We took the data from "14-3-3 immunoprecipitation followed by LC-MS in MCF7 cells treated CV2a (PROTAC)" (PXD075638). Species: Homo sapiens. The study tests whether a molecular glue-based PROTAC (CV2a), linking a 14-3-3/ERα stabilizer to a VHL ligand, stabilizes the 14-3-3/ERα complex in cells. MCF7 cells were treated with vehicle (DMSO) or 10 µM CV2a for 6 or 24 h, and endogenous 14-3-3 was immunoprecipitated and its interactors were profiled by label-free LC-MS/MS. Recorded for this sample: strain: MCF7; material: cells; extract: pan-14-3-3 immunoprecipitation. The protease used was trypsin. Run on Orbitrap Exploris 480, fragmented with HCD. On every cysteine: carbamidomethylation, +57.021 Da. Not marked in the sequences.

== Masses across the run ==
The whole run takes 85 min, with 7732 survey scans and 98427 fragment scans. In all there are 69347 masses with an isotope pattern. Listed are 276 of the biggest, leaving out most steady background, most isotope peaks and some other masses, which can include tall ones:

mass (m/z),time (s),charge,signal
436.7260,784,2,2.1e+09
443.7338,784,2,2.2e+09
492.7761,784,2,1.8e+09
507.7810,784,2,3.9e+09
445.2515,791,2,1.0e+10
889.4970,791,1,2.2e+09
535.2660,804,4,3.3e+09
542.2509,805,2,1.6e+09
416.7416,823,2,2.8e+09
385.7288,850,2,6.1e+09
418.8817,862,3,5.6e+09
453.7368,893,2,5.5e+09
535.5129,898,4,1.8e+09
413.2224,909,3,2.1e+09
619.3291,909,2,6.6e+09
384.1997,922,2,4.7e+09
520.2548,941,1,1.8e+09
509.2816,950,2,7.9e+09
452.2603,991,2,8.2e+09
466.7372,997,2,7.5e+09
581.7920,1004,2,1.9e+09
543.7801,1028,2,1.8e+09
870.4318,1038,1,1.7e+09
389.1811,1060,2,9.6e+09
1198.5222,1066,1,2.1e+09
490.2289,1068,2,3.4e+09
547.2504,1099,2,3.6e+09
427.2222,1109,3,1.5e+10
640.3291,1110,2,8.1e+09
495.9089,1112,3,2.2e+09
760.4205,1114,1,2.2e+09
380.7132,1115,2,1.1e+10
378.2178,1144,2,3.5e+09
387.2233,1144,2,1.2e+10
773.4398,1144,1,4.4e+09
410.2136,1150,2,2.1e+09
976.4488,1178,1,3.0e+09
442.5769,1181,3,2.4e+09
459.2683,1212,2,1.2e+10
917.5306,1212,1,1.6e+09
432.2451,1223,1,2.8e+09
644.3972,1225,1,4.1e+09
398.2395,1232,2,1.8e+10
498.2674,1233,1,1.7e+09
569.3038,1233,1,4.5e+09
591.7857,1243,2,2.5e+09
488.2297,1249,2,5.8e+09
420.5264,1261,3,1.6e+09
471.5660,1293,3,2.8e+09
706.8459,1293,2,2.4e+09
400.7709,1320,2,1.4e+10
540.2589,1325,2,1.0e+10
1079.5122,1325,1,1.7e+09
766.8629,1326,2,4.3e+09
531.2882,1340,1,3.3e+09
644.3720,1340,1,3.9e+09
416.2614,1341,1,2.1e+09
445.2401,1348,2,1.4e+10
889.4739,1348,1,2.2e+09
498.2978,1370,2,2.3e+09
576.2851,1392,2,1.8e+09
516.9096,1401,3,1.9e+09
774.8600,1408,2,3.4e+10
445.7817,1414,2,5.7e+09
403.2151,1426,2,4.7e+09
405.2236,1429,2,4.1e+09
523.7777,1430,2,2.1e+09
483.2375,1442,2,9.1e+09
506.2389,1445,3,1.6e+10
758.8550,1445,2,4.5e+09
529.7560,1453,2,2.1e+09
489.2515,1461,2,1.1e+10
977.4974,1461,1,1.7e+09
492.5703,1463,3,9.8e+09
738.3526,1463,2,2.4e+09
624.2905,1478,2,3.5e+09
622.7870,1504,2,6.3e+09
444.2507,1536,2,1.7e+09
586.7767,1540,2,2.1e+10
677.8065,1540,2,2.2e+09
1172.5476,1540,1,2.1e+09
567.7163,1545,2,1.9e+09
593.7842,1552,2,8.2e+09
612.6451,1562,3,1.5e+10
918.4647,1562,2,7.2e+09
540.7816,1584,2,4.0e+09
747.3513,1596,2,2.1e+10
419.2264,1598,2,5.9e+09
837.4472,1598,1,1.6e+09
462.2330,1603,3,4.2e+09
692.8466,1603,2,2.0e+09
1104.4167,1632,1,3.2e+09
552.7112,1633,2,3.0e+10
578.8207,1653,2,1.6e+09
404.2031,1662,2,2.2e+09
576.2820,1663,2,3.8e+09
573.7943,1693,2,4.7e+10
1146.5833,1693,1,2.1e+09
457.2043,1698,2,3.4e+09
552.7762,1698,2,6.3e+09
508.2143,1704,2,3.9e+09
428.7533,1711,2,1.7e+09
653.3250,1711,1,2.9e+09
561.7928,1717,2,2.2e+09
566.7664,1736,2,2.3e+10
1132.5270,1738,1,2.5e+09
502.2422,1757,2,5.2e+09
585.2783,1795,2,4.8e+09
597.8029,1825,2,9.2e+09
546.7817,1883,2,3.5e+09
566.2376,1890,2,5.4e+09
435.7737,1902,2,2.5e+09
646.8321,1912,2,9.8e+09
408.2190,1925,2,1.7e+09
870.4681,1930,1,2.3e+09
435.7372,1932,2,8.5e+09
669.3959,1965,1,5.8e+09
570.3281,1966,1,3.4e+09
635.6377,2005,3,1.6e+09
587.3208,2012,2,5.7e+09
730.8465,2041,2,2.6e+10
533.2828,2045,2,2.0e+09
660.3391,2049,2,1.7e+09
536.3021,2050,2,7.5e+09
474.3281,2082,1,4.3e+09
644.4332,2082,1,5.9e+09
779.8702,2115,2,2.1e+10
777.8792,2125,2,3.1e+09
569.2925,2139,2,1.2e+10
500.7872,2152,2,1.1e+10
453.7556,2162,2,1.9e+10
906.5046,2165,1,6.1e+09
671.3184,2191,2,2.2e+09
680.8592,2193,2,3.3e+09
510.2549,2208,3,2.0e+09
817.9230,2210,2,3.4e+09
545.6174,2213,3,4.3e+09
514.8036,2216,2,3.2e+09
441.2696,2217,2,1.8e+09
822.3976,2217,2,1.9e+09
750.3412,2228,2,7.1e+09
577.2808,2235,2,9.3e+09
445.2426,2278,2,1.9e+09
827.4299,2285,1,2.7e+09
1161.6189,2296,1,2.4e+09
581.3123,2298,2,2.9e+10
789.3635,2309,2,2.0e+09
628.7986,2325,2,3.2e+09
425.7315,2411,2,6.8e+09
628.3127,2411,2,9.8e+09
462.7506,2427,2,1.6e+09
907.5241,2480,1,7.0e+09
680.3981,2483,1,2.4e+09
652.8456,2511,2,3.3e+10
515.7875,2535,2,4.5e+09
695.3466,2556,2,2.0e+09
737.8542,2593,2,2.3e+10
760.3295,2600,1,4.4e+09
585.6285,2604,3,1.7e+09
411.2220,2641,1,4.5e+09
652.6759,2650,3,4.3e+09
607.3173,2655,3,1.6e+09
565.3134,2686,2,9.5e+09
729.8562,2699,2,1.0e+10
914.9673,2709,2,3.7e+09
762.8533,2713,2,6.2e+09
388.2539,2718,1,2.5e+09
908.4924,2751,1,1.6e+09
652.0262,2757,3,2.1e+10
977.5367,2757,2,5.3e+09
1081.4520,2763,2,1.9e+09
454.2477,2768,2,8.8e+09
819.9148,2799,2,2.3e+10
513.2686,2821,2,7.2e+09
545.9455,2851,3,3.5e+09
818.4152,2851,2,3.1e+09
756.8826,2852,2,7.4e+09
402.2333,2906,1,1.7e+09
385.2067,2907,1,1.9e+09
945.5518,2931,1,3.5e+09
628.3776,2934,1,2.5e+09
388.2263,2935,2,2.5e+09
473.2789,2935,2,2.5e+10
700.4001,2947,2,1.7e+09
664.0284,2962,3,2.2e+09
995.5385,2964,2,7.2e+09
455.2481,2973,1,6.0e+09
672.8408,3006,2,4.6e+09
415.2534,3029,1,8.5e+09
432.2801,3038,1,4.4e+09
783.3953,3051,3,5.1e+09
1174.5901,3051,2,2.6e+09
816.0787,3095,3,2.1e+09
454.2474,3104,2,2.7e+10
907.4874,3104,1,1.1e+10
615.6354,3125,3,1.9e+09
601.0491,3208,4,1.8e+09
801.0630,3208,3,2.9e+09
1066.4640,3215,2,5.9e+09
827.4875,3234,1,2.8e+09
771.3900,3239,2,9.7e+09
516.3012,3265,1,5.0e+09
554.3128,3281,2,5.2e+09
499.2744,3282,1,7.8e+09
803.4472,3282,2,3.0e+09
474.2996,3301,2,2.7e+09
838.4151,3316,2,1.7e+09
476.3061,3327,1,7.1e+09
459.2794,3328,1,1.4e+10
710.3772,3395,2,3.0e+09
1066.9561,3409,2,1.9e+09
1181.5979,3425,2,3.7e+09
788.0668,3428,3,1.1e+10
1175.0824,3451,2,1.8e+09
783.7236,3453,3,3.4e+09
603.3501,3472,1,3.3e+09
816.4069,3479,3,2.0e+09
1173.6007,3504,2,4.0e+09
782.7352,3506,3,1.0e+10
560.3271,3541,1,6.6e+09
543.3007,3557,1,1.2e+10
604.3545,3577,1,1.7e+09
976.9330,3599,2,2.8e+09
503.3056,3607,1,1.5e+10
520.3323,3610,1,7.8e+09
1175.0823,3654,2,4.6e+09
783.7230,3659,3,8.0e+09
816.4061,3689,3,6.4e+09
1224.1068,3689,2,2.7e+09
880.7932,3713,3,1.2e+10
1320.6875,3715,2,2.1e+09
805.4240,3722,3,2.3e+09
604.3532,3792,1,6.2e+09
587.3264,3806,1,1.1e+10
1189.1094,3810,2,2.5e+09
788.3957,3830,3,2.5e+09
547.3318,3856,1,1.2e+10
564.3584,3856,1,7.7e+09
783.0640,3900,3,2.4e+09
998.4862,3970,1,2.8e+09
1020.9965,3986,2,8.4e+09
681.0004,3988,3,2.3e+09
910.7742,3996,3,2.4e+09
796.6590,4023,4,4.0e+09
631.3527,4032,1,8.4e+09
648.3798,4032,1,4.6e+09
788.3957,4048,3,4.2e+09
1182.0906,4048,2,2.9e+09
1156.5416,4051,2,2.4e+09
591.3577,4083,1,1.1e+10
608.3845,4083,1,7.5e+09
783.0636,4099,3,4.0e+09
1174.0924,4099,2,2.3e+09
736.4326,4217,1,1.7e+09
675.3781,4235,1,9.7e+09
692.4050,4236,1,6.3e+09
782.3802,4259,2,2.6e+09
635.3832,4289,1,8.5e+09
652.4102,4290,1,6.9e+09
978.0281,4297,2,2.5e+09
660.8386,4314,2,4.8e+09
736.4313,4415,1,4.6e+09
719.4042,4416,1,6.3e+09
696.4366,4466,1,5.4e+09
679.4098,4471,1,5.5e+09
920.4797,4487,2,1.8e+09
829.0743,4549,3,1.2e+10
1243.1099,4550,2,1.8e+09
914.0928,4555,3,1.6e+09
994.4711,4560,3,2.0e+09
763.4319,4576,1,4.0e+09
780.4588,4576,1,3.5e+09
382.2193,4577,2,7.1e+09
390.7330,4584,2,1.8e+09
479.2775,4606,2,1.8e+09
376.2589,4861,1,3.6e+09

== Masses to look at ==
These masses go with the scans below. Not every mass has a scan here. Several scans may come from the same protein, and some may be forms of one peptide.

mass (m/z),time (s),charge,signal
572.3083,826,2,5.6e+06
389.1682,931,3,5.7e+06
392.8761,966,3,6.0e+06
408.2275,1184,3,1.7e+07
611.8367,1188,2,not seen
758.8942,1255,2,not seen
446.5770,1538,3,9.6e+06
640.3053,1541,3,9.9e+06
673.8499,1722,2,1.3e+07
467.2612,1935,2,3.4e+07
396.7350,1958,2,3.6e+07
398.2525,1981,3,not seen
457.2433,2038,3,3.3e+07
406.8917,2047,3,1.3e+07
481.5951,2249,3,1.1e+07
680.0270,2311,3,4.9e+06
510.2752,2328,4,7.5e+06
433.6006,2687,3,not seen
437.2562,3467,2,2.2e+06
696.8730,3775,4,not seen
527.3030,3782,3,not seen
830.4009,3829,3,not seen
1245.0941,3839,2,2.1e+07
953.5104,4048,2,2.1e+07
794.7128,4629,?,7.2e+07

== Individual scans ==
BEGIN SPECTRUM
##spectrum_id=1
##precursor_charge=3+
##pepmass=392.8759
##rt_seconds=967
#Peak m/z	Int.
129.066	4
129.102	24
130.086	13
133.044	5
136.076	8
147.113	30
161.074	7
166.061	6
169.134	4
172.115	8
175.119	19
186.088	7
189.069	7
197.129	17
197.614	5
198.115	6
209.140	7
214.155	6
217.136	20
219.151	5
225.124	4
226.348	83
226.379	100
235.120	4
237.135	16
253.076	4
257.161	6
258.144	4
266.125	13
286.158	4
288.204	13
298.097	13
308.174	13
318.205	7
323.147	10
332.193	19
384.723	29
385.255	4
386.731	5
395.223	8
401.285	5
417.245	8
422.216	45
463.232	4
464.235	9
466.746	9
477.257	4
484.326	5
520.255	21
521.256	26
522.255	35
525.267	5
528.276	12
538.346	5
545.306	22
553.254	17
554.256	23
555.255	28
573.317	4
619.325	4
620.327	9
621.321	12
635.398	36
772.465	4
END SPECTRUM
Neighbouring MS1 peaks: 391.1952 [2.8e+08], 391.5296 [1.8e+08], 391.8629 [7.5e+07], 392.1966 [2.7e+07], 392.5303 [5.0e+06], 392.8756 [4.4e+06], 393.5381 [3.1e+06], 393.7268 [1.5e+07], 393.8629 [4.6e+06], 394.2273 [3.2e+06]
Candidates, best first:
- MLCHPHIIR [0.90]
Source protein: Serine/threonine-protein kinase SIK3 (SIK3, Q9Y2K2)
Peak annotations: immonium C(cam) at 133.044, y1 at 175.119, a2 at 217.136, y2 at 288.204, y5^2 at 318.205, y6^2 at 386.731, y3 at 401.285, y7^2 at 466.746, y4 at 538.346, y5 at 635.398, y6 at 772.465

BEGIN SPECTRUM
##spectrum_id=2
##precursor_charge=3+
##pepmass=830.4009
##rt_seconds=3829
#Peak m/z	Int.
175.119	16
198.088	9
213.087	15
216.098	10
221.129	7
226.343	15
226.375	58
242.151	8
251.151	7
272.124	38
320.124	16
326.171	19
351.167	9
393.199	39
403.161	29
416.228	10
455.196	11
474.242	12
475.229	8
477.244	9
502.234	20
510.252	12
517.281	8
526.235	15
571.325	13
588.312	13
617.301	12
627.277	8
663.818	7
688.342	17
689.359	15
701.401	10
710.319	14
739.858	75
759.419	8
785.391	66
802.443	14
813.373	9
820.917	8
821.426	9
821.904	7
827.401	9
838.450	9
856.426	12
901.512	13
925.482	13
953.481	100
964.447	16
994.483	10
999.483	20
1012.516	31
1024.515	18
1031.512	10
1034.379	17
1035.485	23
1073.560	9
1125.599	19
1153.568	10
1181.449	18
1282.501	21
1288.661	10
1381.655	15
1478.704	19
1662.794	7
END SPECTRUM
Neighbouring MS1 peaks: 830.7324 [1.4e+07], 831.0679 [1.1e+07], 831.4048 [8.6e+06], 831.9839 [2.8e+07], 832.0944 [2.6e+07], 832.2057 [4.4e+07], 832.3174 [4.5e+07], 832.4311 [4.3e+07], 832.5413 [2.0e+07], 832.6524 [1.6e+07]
Candidates, best first:
- AAEMVPDLPSPPMEAPAPASNPSGR [0.99]
Source protein: TOM1-like protein 2 (TOM1L2, Q6ZVM7)
Peak annotations: y1 at 175.119, int PD at 213.087, b3 at 272.124, int PDL at 326.171, y8^2 at 393.199, b4 at 403.161, y4 at 416.228, int PPME at 455.196, a5 at 474.242, y10^2 at 477.244, b5 at 502.234, int PPMEA at 526.235, y6 at 617.301, y7 at 688.342, y15^2 at 739.858, y8 at 785.391, b8 at 827.401, y9 at 856.426, y10 at 953.481, y20^2 at 994.483, y11 at 1024.515, y12 at 1153.568, y14 at 1381.655, y15 at 1478.704, y17 at 1662.794

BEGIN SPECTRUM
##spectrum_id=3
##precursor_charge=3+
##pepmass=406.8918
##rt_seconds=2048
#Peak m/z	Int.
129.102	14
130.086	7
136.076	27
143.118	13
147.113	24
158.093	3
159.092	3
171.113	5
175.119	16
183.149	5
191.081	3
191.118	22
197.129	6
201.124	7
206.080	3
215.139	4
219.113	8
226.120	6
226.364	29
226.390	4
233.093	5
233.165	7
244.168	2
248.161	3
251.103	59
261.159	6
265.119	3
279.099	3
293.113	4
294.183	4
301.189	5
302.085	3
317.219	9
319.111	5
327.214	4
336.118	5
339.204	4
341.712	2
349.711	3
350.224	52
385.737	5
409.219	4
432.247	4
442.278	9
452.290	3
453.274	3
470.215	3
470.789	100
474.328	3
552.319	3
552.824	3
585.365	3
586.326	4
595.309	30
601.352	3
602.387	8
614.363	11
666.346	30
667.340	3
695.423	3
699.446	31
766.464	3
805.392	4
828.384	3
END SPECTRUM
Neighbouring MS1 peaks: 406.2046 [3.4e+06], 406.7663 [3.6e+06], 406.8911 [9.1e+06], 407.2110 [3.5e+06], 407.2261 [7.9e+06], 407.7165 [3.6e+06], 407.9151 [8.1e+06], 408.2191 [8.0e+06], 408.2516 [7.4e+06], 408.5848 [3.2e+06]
Candidates, best first:
- DYGLRPSALAR [0.99]
Source protein: Transmembrane protein 238 (TMEM238, C9JI98)
Peak annotations: immonium Y at 136.076, y1-NH3 at 158.093, y1 at 175.119, a2 at 251.103, b2 at 279.099, int GLR at 327.214, b3 at 336.118, y7^2 at 385.737, y8^2 at 442.278, y9^2 at 470.789, y10^2 at 552.319, y10^2 13C at 552.824, y6 at 614.363
Apparently also in the isolation window: FAYDGLK [z=2] - y1 at 147.113, b2 at 219.113, y3 at 317.219, y4 at 432.247, y5 at 595.309, y6 at 666.346

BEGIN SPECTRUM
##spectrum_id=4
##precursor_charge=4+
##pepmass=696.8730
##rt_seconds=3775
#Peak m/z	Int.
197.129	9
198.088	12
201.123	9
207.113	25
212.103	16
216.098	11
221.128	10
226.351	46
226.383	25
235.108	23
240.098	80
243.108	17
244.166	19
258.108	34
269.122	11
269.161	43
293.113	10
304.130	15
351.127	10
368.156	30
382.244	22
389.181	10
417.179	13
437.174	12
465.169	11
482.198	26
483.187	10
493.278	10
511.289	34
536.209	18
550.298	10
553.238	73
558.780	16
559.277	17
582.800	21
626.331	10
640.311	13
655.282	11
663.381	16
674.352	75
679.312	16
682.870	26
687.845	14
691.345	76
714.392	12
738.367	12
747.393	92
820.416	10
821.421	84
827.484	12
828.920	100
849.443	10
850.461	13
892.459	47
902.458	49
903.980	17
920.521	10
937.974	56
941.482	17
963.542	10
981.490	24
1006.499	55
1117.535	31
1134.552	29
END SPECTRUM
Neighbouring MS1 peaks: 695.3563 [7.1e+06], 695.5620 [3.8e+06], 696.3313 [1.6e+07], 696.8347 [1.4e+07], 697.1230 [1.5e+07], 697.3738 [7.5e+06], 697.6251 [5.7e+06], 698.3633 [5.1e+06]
Candidates, best first:
- FSSFVPVTIPHATTANTSVLGYHIPK [0.60]
Source protein: Cytochrome P450 1B1 (CYP1B1, Q16678), if the peptide is right
Peak annotations: a2 at 207.113, b2 at 235.108, y2 at 244.166, b3-H2O at 304.130, y6 at 714.392, y7 at 827.484, y17^2 at 903.980

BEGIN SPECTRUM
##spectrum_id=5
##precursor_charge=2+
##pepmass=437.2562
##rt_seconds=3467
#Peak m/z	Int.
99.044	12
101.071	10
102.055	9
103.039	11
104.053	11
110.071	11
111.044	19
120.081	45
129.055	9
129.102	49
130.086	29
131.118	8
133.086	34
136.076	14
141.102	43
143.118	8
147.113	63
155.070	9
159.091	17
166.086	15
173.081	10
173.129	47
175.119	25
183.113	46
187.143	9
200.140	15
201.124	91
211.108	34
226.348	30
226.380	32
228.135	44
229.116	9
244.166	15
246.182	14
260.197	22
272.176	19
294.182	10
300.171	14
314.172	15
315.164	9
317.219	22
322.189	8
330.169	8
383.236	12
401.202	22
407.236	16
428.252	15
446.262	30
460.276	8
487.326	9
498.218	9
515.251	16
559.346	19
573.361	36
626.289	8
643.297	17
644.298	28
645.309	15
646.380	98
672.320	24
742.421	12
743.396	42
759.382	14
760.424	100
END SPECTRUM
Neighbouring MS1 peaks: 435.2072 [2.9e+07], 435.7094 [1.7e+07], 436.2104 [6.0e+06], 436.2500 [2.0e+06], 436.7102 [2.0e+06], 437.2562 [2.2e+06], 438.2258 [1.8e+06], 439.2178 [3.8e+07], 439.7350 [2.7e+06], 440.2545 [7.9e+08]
Candidates, best first:
- LNSLEAVK [0.99]
Source protein: Tropomyosin alpha-4 chain (TPM4, P67936)
Peak annotations: immonium E at 102.055, y1-H2O at 129.102, y1-NH3 at 130.086, y1 at 147.113, a2 at 200.140, b2-NH3 at 211.108, b2 at 228.135, y2 at 246.182, int LEA at 314.172, b3 at 315.164, y3 at 317.219, int SLE at 330.169, int SLEA at 401.202, b4 at 428.252, y4 at 446.262, y5 at 559.346, y6 at 646.380, y7-NH3 at 743.396, y7 at 760.424

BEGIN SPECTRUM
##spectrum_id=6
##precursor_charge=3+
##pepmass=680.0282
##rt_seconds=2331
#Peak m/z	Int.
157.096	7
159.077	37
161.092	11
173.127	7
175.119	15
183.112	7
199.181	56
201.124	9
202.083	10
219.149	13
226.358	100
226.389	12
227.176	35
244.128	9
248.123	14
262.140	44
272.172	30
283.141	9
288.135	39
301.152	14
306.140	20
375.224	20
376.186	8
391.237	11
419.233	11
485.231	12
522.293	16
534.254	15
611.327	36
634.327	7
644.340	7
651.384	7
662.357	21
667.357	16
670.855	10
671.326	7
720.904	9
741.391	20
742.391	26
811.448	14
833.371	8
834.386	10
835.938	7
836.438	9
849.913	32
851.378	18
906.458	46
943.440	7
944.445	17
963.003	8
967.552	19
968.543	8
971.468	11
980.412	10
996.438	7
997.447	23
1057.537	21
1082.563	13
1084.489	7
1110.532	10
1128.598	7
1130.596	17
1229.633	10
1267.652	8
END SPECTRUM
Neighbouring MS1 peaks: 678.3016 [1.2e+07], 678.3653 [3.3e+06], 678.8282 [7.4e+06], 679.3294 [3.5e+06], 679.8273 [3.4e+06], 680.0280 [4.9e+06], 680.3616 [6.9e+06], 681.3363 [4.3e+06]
Candidates, best first:
- LLISDTQHYGVTVPHTTR [0.90]
Source protein: MAGUK p55 subfamily member 7 (MPP7, Q5T2T1)
Peak annotations: y1 at 175.119, a2 at 199.181, b2 at 227.176, y5 at 611.327, y11^2 at 634.327, y7 at 811.448, y15^2 at 849.913, y16^2 at 906.458, y17^2 at 963.003, y10 at 1130.596, y11 at 1267.652

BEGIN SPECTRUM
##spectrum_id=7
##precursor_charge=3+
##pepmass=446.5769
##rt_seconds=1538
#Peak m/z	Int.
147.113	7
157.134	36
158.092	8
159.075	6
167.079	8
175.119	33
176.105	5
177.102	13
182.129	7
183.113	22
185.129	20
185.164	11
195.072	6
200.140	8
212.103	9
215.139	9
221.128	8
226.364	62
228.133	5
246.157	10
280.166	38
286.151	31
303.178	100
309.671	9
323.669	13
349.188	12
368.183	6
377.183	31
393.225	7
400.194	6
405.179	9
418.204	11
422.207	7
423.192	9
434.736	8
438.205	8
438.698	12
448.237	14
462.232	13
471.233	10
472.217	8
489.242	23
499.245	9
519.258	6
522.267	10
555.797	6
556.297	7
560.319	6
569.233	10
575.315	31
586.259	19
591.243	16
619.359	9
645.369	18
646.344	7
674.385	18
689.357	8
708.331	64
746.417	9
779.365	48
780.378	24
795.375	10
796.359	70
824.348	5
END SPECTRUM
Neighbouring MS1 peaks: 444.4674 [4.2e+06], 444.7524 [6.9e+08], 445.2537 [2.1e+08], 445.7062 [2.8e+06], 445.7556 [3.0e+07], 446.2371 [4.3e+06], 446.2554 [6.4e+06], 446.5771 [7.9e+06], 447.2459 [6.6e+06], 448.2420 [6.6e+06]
Candidates, best first:
- QVLEGHVLSEAR [0.90]
Source protein: Cytochrome P450 1B1 (CYP1B1, Q16678)
Peak annotations: y1-NH3 at 158.092, y1 at 175.119, a2 at 200.140, b2 at 228.133, y2 at 246.157, b6-H2O^2 at 323.669, y8^2 at 434.736, y4 at 462.232, y10^2 at 555.797, y10^2 13C at 556.297, y5 at 575.315, y6 at 674.385

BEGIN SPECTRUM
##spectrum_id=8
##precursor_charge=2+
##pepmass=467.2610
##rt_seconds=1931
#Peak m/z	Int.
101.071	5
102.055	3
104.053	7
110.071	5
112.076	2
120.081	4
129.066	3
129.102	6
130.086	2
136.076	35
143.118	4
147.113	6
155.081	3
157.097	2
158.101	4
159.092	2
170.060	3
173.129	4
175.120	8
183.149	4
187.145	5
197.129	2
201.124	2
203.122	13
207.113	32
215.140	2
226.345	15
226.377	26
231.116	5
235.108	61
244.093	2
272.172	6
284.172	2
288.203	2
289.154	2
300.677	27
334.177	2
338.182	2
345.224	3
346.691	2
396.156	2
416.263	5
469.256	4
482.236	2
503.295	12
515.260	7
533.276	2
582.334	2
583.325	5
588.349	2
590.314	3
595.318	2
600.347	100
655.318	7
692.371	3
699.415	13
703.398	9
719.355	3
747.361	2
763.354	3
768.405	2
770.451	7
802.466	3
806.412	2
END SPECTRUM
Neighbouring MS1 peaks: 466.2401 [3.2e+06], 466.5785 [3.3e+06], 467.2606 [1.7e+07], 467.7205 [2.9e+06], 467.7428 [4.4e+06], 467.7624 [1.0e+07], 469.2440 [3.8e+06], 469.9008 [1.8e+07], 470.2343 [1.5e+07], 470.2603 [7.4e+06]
Candidates, best first:
- YAVPSAGLR [0.99]
Source protein: DNA-dependent protein kinase catalytic subunit (PRKDC, P78527)
Peak annotations: int AG-CO at 101.071, int AG at 129.066, immonium Y at 136.076, y1 at 175.120, int VP at 197.129, a2 at 207.113, b2 at 235.108, y2 at 288.203, y6^2 at 300.677, b3 at 334.177, y3 at 345.224, y4 at 416.263, y5 at 503.295, y6-H2O at 582.334, y6-NH3 at 583.325, y6 at 600.347, y7 at 699.415, y8 at 770.451

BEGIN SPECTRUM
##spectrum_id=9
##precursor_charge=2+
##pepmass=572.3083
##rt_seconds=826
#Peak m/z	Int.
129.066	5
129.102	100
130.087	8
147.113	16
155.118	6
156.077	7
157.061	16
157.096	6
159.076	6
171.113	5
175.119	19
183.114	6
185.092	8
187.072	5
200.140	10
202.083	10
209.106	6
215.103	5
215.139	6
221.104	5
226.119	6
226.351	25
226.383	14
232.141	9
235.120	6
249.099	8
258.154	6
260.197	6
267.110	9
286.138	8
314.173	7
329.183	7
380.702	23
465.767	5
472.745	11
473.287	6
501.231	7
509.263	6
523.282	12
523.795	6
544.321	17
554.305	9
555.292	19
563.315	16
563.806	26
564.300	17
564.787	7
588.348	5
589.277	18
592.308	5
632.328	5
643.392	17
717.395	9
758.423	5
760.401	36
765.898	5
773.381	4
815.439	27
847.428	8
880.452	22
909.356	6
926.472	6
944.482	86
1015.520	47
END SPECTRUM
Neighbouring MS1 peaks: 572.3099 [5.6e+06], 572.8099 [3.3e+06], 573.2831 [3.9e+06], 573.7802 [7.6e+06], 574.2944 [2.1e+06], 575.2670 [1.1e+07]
Candidates, best first:
- KAEGDVAALNR [0.99]
Source protein: Tropomyosin alpha-4 chain (TPM4, P67936)
Peak annotations: y1 at 175.119, b2-NH3 at 183.114, b2 at 200.140, b3 at 329.183, y9^2 at 472.745, y4 at 473.287, b5 at 501.231, y5 at 544.321, y6 at 643.392, y7 at 758.423, y8 at 815.439, y9-H2O at 926.472, y9 at 944.482, y10 at 1015.520

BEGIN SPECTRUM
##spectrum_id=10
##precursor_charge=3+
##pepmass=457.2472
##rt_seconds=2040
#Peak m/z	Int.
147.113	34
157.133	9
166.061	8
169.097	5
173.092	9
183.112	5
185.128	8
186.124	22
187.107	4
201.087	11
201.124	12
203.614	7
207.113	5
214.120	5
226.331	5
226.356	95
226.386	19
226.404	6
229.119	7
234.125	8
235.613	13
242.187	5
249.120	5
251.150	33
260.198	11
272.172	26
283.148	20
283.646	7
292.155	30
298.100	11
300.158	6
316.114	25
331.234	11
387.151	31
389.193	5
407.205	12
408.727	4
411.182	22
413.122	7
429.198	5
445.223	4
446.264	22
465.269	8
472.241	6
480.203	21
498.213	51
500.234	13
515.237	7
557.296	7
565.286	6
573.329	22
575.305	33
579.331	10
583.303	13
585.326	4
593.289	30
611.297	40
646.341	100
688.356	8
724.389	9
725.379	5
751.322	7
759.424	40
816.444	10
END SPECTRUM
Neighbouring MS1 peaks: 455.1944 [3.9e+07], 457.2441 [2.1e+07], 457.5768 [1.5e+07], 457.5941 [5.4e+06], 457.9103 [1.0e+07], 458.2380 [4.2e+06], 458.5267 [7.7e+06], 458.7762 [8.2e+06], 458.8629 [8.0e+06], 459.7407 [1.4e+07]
Candidates, best first: unknown

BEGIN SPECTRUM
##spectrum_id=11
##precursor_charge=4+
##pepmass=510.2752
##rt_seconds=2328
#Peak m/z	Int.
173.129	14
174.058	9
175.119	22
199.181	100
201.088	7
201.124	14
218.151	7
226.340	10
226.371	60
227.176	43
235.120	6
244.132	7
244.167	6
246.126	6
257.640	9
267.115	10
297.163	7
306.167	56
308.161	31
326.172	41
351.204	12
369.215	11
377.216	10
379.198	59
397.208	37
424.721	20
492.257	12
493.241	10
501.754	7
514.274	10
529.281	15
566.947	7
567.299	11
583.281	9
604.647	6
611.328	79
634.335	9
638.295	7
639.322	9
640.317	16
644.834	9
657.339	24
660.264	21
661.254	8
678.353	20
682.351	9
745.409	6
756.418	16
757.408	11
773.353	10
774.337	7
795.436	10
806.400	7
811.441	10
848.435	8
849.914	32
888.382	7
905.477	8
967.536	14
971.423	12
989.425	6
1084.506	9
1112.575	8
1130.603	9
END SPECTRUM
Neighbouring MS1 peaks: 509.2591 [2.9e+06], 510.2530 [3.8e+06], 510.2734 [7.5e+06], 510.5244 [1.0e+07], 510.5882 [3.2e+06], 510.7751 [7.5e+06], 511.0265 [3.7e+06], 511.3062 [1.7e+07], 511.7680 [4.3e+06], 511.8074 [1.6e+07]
The same neutral mass as scan 6, at another charge and at about the same time. Shared peaks include that scan's b2, y1, y5, y7, y10, y11^2 and y15^2.
Candidates, best first:
- LLISDTQHYGVTVPHTTR [0.99]
Source protein: MAGUK p55 subfamily member 7 (MPP7, Q5T2T1)
Peak annotations: y1 at 175.119, a2 at 199.181, b2 at 227.176, y4^2 at 257.640, y5-H2O^2 at 297.163, y5^2 at 306.167, y3 at 377.216, y4 at 514.274, y15^3 at 566.947, y16^3 at 604.647, y5 at 611.328, y11^2 at 634.335, y14^2 at 806.400, y7 at 811.441, y15^2 at 849.914, y9 at 967.536, y10 at 1130.603

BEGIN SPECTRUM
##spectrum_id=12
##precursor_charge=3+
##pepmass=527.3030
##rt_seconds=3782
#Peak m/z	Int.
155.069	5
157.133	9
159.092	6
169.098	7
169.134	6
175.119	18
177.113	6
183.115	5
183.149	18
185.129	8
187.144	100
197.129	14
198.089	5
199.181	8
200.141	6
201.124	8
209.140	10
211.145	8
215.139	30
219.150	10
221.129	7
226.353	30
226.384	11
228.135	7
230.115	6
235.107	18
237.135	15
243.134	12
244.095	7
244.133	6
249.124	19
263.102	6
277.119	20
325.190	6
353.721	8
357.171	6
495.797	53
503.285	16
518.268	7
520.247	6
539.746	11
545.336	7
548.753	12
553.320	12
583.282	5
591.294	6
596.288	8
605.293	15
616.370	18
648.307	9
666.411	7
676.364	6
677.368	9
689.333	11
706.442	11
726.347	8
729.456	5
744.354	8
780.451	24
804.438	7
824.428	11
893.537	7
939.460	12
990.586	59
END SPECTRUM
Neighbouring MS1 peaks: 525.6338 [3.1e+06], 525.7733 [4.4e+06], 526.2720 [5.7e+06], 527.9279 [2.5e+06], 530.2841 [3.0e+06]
Candidates, best first:
- TLEFVPINLHLQR [0.99]
Source protein: Inositol polyphosphate 4-phosphatase type II (INPP4B, O15327)
Peak annotations: y1 at 175.119, a2 at 187.144, b2-H2O at 197.129, b2 at 215.139, y5-NH3^2 at 325.190, y8^2 at 495.797, y9^2 at 545.336, y4 at 553.320, y5 at 666.411, y6 at 780.451, y7 at 893.537, y8 at 990.586

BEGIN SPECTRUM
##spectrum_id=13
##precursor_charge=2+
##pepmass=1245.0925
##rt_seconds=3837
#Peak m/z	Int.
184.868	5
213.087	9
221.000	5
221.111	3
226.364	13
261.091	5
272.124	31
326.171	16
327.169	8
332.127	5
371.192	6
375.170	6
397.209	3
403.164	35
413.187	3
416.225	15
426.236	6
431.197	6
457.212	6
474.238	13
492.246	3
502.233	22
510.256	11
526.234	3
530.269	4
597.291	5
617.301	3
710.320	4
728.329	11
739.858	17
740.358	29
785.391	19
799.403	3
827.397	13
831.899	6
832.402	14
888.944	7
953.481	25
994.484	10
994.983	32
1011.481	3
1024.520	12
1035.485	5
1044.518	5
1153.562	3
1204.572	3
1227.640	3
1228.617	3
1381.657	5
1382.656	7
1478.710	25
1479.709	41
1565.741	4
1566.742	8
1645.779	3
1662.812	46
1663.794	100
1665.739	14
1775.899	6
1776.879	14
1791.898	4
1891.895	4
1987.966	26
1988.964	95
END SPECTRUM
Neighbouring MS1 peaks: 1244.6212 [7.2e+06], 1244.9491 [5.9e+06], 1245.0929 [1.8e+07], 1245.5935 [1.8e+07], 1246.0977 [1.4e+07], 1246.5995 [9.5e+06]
The same neutral mass as scan 2, at another charge and at about the same time. Shared peaks include scan 2's y8, y10, y11, y12, y14, y15, y15^2 and y20^2.
Candidates, best first:
- AAEMVPDLPSPPMEAPAPASNPSGR [0.99]
Source protein: TOM1-like protein 2 (TOM1L2, Q6ZVM7)
Peak annotations: b3 at 272.124, int PDL at 326.171, int APAS at 327.169, int AEM at 332.127, a4 at 375.170, b4 at 403.164, int SPPM at 413.187, y4 at 416.225, int AEMV at 431.197, int EMVP at 457.212, a5 at 474.238, b5 at 502.233, int PDLPS at 510.256, int PPMEA at 526.234, y5 at 530.269, y6 at 617.301, y15^2 at 739.858, y15^2 13C at 740.358, y8 at 785.391, a8 at 799.403, b8 at 827.397, y17^2 at 831.899, y10 at 953.481, y20^2 at 994.484, b10 at 1011.481, y11 at 1024.520, y12 at 1153.562, y14 at 1381.657, y14 13C at 1382.656, y15 at 1478.710, y15 13C at 1479.709, y16 at 1565.741, y17-NH3 at 1645.779, y20 at 1987.966

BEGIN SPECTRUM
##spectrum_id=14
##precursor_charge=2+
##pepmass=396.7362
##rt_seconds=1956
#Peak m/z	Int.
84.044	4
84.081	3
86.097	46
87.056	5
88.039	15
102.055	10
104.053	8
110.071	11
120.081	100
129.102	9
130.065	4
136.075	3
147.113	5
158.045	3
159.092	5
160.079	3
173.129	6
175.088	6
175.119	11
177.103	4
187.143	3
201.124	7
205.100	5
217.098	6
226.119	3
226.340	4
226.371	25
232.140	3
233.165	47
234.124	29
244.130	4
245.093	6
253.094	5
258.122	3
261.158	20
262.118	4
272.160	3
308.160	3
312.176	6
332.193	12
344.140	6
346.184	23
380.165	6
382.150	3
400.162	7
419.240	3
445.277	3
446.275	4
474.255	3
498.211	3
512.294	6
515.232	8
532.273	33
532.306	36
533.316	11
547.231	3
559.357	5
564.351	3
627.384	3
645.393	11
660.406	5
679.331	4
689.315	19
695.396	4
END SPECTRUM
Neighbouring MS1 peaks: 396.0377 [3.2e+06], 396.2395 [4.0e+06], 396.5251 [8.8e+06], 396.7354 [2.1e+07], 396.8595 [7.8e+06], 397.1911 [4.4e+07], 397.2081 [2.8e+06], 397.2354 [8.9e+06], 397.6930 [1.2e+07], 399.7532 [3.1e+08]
Candidates, best first:
- FLSLANK [0.99]
Source protein: U3 small nucleolar RNA-associated protein NOL7 (NOL7, Q9UMY1) (or a close relative)
Peak annotations: immonium K-NH3 at 84.081, immonium L/I at 86.097, immonium N at 87.056, immonium F at 120.081, y1-H2O at 129.102, y1 at 147.113, int LS-CO at 173.129, int LS at 201.124, a2 at 233.165, y2-NH3 at 244.130, b2 at 261.158, int SLA at 272.160, y3 at 332.193, y4 at 445.277, y6-H2O at 627.384, y6 at 645.393

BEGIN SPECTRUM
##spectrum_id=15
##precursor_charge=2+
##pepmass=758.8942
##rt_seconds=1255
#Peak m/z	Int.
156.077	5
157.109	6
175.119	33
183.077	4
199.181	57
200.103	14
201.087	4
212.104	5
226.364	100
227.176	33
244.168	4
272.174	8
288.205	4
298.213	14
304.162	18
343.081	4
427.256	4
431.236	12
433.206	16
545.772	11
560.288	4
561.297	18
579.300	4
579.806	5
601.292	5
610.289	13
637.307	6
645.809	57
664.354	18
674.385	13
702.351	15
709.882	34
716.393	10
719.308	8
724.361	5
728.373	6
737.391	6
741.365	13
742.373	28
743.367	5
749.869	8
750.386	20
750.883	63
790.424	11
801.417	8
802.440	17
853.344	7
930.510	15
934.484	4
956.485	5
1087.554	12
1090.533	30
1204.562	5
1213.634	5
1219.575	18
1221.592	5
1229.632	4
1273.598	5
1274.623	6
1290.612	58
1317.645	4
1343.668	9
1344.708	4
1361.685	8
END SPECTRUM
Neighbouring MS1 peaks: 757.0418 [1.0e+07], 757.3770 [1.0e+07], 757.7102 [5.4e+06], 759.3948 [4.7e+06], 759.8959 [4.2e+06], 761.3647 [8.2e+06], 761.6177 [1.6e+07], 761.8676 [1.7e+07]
Candidates, best first:
- LIAECQQLKEER [0.99]
Source protein: Serine/threonine-protein kinase SIK3 (SIK3, Q9Y2K2)
Peak annotations: y1-H2O at 157.109, y1 at 175.119, int AE-H2O at 183.077, a2 at 199.181, int AE at 201.087, b2 at 227.176, b3 at 298.213, y2 at 304.162, b4 at 427.256, y3 at 433.206, y8^2 at 545.772, y4 at 561.297, y9^2 at 610.289, y10^2 at 645.809, y5 at 674.385, y11^2 at 702.351, precursor-NH3^2 at 750.386, y6 at 802.440, y7 at 930.510, b8 at 956.485, y8 at 1090.533, b10 at 1213.634, y9 at 1219.575, y10 at 1290.612

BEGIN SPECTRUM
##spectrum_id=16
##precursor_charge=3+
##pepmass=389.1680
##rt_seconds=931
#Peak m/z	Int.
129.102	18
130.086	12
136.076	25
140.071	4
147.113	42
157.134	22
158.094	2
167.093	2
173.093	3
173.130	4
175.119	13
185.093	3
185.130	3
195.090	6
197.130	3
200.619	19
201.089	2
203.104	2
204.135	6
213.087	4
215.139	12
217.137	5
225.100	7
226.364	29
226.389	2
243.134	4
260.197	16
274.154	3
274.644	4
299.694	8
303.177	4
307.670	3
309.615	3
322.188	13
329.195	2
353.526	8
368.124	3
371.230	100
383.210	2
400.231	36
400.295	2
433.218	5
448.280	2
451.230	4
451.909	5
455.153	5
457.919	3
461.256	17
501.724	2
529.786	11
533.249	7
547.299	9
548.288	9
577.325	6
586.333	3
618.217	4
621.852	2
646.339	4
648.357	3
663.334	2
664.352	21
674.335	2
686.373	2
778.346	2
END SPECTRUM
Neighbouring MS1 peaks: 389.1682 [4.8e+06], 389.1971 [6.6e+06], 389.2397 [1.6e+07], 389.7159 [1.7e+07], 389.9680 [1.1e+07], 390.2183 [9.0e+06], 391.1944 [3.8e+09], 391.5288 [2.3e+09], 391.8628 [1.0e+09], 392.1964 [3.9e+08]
Candidates, best first:
- YSHDDPEFR [0.90]
Source protein: Cytochrome P450 1B1 (CYP1B1, Q16678)
Peak annotations: immonium Y at 136.076, y1-NH3 at 158.094, y1 at 175.119, y4^2 at 274.644, b5^2 at 309.615, y2 at 322.188, y3-H2O at 433.218, y3 at 451.230, y8^2 at 501.724, y4 at 548.288, b5 at 618.217, y6 at 778.346

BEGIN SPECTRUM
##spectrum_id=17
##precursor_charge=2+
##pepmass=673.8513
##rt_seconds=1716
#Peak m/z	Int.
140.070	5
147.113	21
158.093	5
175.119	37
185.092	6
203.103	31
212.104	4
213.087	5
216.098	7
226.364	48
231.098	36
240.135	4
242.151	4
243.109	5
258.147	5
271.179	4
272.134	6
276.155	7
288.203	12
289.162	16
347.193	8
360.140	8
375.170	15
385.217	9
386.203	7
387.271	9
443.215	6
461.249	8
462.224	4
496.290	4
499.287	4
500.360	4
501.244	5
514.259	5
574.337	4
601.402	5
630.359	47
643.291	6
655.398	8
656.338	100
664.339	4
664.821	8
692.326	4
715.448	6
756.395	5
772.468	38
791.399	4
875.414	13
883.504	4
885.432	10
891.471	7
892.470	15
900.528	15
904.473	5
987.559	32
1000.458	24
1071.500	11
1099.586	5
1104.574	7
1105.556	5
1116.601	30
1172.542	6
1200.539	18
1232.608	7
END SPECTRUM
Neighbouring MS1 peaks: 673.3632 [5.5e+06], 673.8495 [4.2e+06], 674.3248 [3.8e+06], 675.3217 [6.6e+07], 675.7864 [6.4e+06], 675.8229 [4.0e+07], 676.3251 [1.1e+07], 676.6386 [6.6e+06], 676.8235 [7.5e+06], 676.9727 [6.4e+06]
Candidates, best first:
- TEESQGNTLVIR [0.99]
Source protein: SH3 and multiple ankyrin repeat domains protein 2 (SHANK2, Q9UPX8)
Peak annotations: y1-NH3 at 158.093, y1 at 175.119, a2 at 203.103, b2-H2O at 213.087, b2 at 231.098, y2-NH3 at 271.179, y2 at 288.203, b3 at 360.140, int GNTL at 386.203, y3 at 387.271, y4 at 500.360, y5 at 601.402, y6 at 715.448, y7 at 772.468, y8-NH3 at 883.504, y8 at 900.528, y9 at 987.559, y10 at 1116.601

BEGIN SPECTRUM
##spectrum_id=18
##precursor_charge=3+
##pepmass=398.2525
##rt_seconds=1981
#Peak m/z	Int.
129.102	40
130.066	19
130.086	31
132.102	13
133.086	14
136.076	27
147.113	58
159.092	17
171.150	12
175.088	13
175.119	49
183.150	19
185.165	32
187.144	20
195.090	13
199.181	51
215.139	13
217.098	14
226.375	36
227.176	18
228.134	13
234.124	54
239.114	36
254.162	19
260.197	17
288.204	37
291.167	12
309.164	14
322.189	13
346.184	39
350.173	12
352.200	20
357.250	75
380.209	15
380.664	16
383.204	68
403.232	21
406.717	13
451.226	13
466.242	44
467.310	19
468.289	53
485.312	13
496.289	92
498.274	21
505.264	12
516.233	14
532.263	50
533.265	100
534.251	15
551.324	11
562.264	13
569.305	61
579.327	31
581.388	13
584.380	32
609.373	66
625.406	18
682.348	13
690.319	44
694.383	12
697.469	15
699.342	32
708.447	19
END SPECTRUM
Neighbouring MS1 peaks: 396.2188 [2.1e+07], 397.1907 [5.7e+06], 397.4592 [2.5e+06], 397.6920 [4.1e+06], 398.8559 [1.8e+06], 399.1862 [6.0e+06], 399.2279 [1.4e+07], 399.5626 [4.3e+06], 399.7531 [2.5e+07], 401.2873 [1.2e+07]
Candidates, best first:
- RPEILVQPLK [0.99]
Source protein: MAGUK p55 subfamily member 7 (MPP7, Q5T2T1)
Peak annotations: y1-H2O at 129.102, y1-NH3 at 130.086, y1 at 147.113, b2 at 254.162, y2 at 260.197, y3 at 357.250, b3 at 383.204, y4-NH3 at 468.289, y4 at 485.312, b4 at 496.289, y5 at 584.380, b5 at 609.373, y6 at 697.469, b6 at 708.447

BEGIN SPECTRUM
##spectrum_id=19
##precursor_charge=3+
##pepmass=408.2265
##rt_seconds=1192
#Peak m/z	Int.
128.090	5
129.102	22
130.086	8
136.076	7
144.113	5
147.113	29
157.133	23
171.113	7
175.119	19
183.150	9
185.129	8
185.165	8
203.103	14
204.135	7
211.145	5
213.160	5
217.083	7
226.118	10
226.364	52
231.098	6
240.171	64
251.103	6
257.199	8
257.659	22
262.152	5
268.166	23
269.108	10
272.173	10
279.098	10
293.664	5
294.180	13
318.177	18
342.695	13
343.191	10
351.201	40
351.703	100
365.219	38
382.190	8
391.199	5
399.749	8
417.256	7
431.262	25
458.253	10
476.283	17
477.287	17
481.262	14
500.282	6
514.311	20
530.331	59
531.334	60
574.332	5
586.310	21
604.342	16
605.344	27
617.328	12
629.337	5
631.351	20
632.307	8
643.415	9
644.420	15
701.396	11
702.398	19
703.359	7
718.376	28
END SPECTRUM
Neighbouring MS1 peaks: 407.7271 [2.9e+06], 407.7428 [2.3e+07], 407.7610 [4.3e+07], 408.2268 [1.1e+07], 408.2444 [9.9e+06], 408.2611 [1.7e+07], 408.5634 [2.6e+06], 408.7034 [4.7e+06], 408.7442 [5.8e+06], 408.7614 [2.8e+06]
Candidates, best first:
- HMLVLDPNKR [0.90]
Source protein: Serine/threonine-protein kinase SIK3 (SIK3, Q9Y2K2)
Peak annotations: y1 at 175.119, y4^2 at 257.659, b2 at 269.108, b3 at 382.190, y3 at 417.256, b4 at 481.262, y4 at 514.311, y5 at 629.337

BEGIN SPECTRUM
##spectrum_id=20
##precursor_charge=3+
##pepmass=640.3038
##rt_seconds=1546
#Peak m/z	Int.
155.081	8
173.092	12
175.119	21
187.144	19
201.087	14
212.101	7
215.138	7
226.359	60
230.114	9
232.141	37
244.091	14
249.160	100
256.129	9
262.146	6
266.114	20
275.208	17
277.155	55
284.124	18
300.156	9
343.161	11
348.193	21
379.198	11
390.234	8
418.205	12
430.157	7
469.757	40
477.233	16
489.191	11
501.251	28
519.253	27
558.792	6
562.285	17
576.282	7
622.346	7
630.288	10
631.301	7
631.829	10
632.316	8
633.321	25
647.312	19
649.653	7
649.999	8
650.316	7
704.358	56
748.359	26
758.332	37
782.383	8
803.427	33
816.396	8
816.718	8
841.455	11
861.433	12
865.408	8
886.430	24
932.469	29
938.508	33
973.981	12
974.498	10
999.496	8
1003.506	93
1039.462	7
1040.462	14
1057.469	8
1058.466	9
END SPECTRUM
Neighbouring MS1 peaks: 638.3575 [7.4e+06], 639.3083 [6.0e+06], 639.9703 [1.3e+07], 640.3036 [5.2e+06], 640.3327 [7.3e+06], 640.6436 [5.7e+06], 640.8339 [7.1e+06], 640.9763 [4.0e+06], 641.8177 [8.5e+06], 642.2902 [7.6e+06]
Candidates, best first:
- ATQQQHDFTLTQTADGR at M+1 [0.65]
- ATQ[+0.9840]QQHDFTLTQTADGR [0.15]
Either deamidation, or the instrument picked a heavier isotope.
Source protein: DNA-dependent protein kinase catalytic subunit (PRKDC, P78527)
Peak annotations (best match): b2-H2O at 155.081, b2 at 173.092, y1 at 175.119, y2 at 232.141, int ADG at 244.091, b3-NH3 at 284.124, y4 at 418.205, int DFTL at 477.233, y5 at 519.253, y6-NH3 at 630.288, y6 at 647.312, y7 at 748.359, b9-H2O at 1039.462, b9-H2O 13C at 1040.462, b9 at 1057.469, b9 13C at 1058.466

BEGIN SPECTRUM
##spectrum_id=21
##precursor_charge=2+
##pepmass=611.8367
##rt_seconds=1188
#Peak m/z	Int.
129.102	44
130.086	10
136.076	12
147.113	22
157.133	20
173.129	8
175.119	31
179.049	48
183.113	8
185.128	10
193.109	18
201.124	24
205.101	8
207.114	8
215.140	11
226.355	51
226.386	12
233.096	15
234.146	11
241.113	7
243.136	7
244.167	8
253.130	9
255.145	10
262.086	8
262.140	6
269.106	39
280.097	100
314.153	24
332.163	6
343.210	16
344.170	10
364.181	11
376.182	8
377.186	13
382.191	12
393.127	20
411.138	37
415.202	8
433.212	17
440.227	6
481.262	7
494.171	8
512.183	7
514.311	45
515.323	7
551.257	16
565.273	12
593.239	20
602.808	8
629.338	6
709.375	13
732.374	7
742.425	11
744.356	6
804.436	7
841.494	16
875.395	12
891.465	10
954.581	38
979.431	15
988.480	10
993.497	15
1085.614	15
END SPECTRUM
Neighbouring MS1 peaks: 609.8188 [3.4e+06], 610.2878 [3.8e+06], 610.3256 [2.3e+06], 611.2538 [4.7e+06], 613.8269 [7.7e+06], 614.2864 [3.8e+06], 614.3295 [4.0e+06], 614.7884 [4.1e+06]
The same neutral mass as scan 19, at another charge and at about the same time. Shared peaks include that scan's b2, b3, b4, y1, y4 and y5.
Candidates, best first:
- HMLVLDPNKR [0.90]
Source protein: Serine/threonine-protein kinase SIK3 (SIK3, Q9Y2K2)
Peak annotations: y1 at 175.119, a2 at 241.113, b2 at 269.106, b3-H2O at 364.181, b3 at 382.191, b4 at 481.262, y4 at 514.311, y5 at 629.338, b6 at 709.375, y6 at 742.425, y7 at 841.494, y8 at 954.581, y9 at 1085.614

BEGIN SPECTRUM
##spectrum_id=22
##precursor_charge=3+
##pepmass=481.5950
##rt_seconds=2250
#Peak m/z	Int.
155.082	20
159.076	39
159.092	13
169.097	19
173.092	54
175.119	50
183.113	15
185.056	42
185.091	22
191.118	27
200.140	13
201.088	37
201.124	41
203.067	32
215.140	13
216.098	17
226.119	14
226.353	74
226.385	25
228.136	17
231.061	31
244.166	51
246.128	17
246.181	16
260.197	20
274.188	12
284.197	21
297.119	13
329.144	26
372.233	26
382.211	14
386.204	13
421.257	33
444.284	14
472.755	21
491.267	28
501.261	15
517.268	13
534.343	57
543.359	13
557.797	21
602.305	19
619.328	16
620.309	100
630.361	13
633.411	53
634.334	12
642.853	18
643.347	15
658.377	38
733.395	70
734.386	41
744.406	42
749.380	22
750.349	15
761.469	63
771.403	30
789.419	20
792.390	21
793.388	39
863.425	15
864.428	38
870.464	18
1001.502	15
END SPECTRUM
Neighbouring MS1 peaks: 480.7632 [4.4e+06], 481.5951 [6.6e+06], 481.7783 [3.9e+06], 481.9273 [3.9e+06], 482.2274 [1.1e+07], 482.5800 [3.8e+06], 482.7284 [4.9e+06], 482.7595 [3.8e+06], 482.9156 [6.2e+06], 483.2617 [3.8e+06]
Candidates, best first:
- SAGLLMVHTVDATK [0.90]
Source protein: SH3 and multiple ankyrin repeat domains protein 2 (SHANK2, Q9UPX8)
Peak annotations: b2 at 159.076, b3 at 216.098, y7^2 at 386.204, y9^2 at 501.261, y10^2 at 557.797, y6 at 634.334, y12^2 at 642.853, y7 at 771.403, y8 at 870.464, y9 at 1001.502

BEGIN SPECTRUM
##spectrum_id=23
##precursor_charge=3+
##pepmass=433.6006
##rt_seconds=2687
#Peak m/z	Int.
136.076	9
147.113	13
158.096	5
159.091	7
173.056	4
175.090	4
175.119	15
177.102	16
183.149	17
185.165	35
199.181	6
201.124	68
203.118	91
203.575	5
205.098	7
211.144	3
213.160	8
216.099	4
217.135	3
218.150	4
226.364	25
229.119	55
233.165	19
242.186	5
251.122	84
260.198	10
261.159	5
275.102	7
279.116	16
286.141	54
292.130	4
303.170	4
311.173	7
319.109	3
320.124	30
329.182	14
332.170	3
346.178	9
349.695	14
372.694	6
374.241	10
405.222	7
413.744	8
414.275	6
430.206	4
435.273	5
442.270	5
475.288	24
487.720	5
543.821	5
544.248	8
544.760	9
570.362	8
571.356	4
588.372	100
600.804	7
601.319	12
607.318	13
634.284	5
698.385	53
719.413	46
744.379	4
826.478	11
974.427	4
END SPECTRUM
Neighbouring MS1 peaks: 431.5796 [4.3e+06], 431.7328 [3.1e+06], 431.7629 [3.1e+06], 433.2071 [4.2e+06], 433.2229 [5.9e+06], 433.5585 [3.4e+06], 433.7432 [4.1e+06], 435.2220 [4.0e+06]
Candidates, best first:
- VIFIKPPSIER [0.70]
Source protein: MAGUK p55 subfamily member 7 (MPP7, Q5T2T1), if the peptide is right
Peak annotations: y1 at 175.119, a2 at 185.165, b2 at 213.160, y6^2 at 349.695, y7^2 at 413.744, y9^2 at 543.821, y6 at 698.385, y7 at 826.478

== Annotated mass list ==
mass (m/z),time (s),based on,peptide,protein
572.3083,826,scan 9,KAEGDVAALNR,TPM4
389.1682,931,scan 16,YSHDDPEFR,CYP1B1
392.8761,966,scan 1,MLCHPHIIR,SIK3
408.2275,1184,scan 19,HMLVLDPNKR,SIK3
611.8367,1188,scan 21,HMLVLDPNKR,SIK3
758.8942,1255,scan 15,LIAECQQLKEER,SIK3
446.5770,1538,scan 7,QVLEGHVLSEAR,CYP1B1
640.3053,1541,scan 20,ATQQQHDFTLTQTADGR at M+1 (uncertain),PRKDC
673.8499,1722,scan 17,TEESQGNTLVIR,SHANK2
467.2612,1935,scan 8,YAVPSAGLR,PRKDC
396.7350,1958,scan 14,FLSLANK,NOL7 (or a close relative)
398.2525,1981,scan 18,RPEILVQPLK,MPP7
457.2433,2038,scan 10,unlabelled,-
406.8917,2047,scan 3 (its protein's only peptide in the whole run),DYGLRPSALAR,TMEM238 (rests on one peptide)
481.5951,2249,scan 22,SAGLLMVHTVDATK,SHANK2
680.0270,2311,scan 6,LLISDTQHYGVTVPHTTR,MPP7
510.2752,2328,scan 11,LLISDTQHYGVTVPHTTR,MPP7
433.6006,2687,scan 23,VIFIKPPSIER (uncertain),"MPP7, if the peptide is right"
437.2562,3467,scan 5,LNSLEAVK,TPM4
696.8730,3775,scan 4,FSSFVPVTIPHATTANTSVLGYHIPK (uncertain),"CYP1B1, if the peptide is right"
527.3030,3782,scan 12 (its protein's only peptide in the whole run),TLEFVPINLHLQR,INPP4B (rests on one peptide)
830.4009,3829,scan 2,AAEMVPDLPSPPMEAPAPASNPSGR,TOM1L2
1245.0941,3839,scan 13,AAEMVPDLPSPPMEAPAPASNPSGR,TOM1L2
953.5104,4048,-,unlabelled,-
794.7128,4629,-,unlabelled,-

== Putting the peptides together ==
- Scans 1, 15, 19 and 21: 3 peptides of Serine/threonine-protein kinase SIK3 (SIK3, Q9Y2K2). These scans cover residues 119-127, 296-305 and 329-340 of its 1321 residues.
- Scans 5 and 9: 2 peptides of Tropomyosin alpha-4 chain (TPM4, P67936). These scans cover residues 4-11 and 44-54 of its 248 residues.
- Scans 6, 11 and 18: 2 peptides of MAGUK p55 subfamily member 7 (MPP7, Q5T2T1). These scans cover residues 302-311 and 388-405 of its 576 residues. Scan 23 may belong here too.
- Scans 7 and 16: 2 peptides of Cytochrome P450 1B1 (CYP1B1, Q16678). These scans cover residues 164-175 and 214-222 of its 543 residues. Scan 4 may belong here too.
- Scans 8 and 20: 2 peptides of DNA-dependent protein kinase catalytic subunit (PRKDC, P78527). These scans cover residues 265-273 and 2637-2653 of its 4128 residues.
- Scans 17 and 22: 2 peptides of SH3 and multiple ankyrin repeat domains protein 2 (SHANK2, Q9UPX8). These scans cover residues 49-60 and 1310-1323 of its 1849 residues.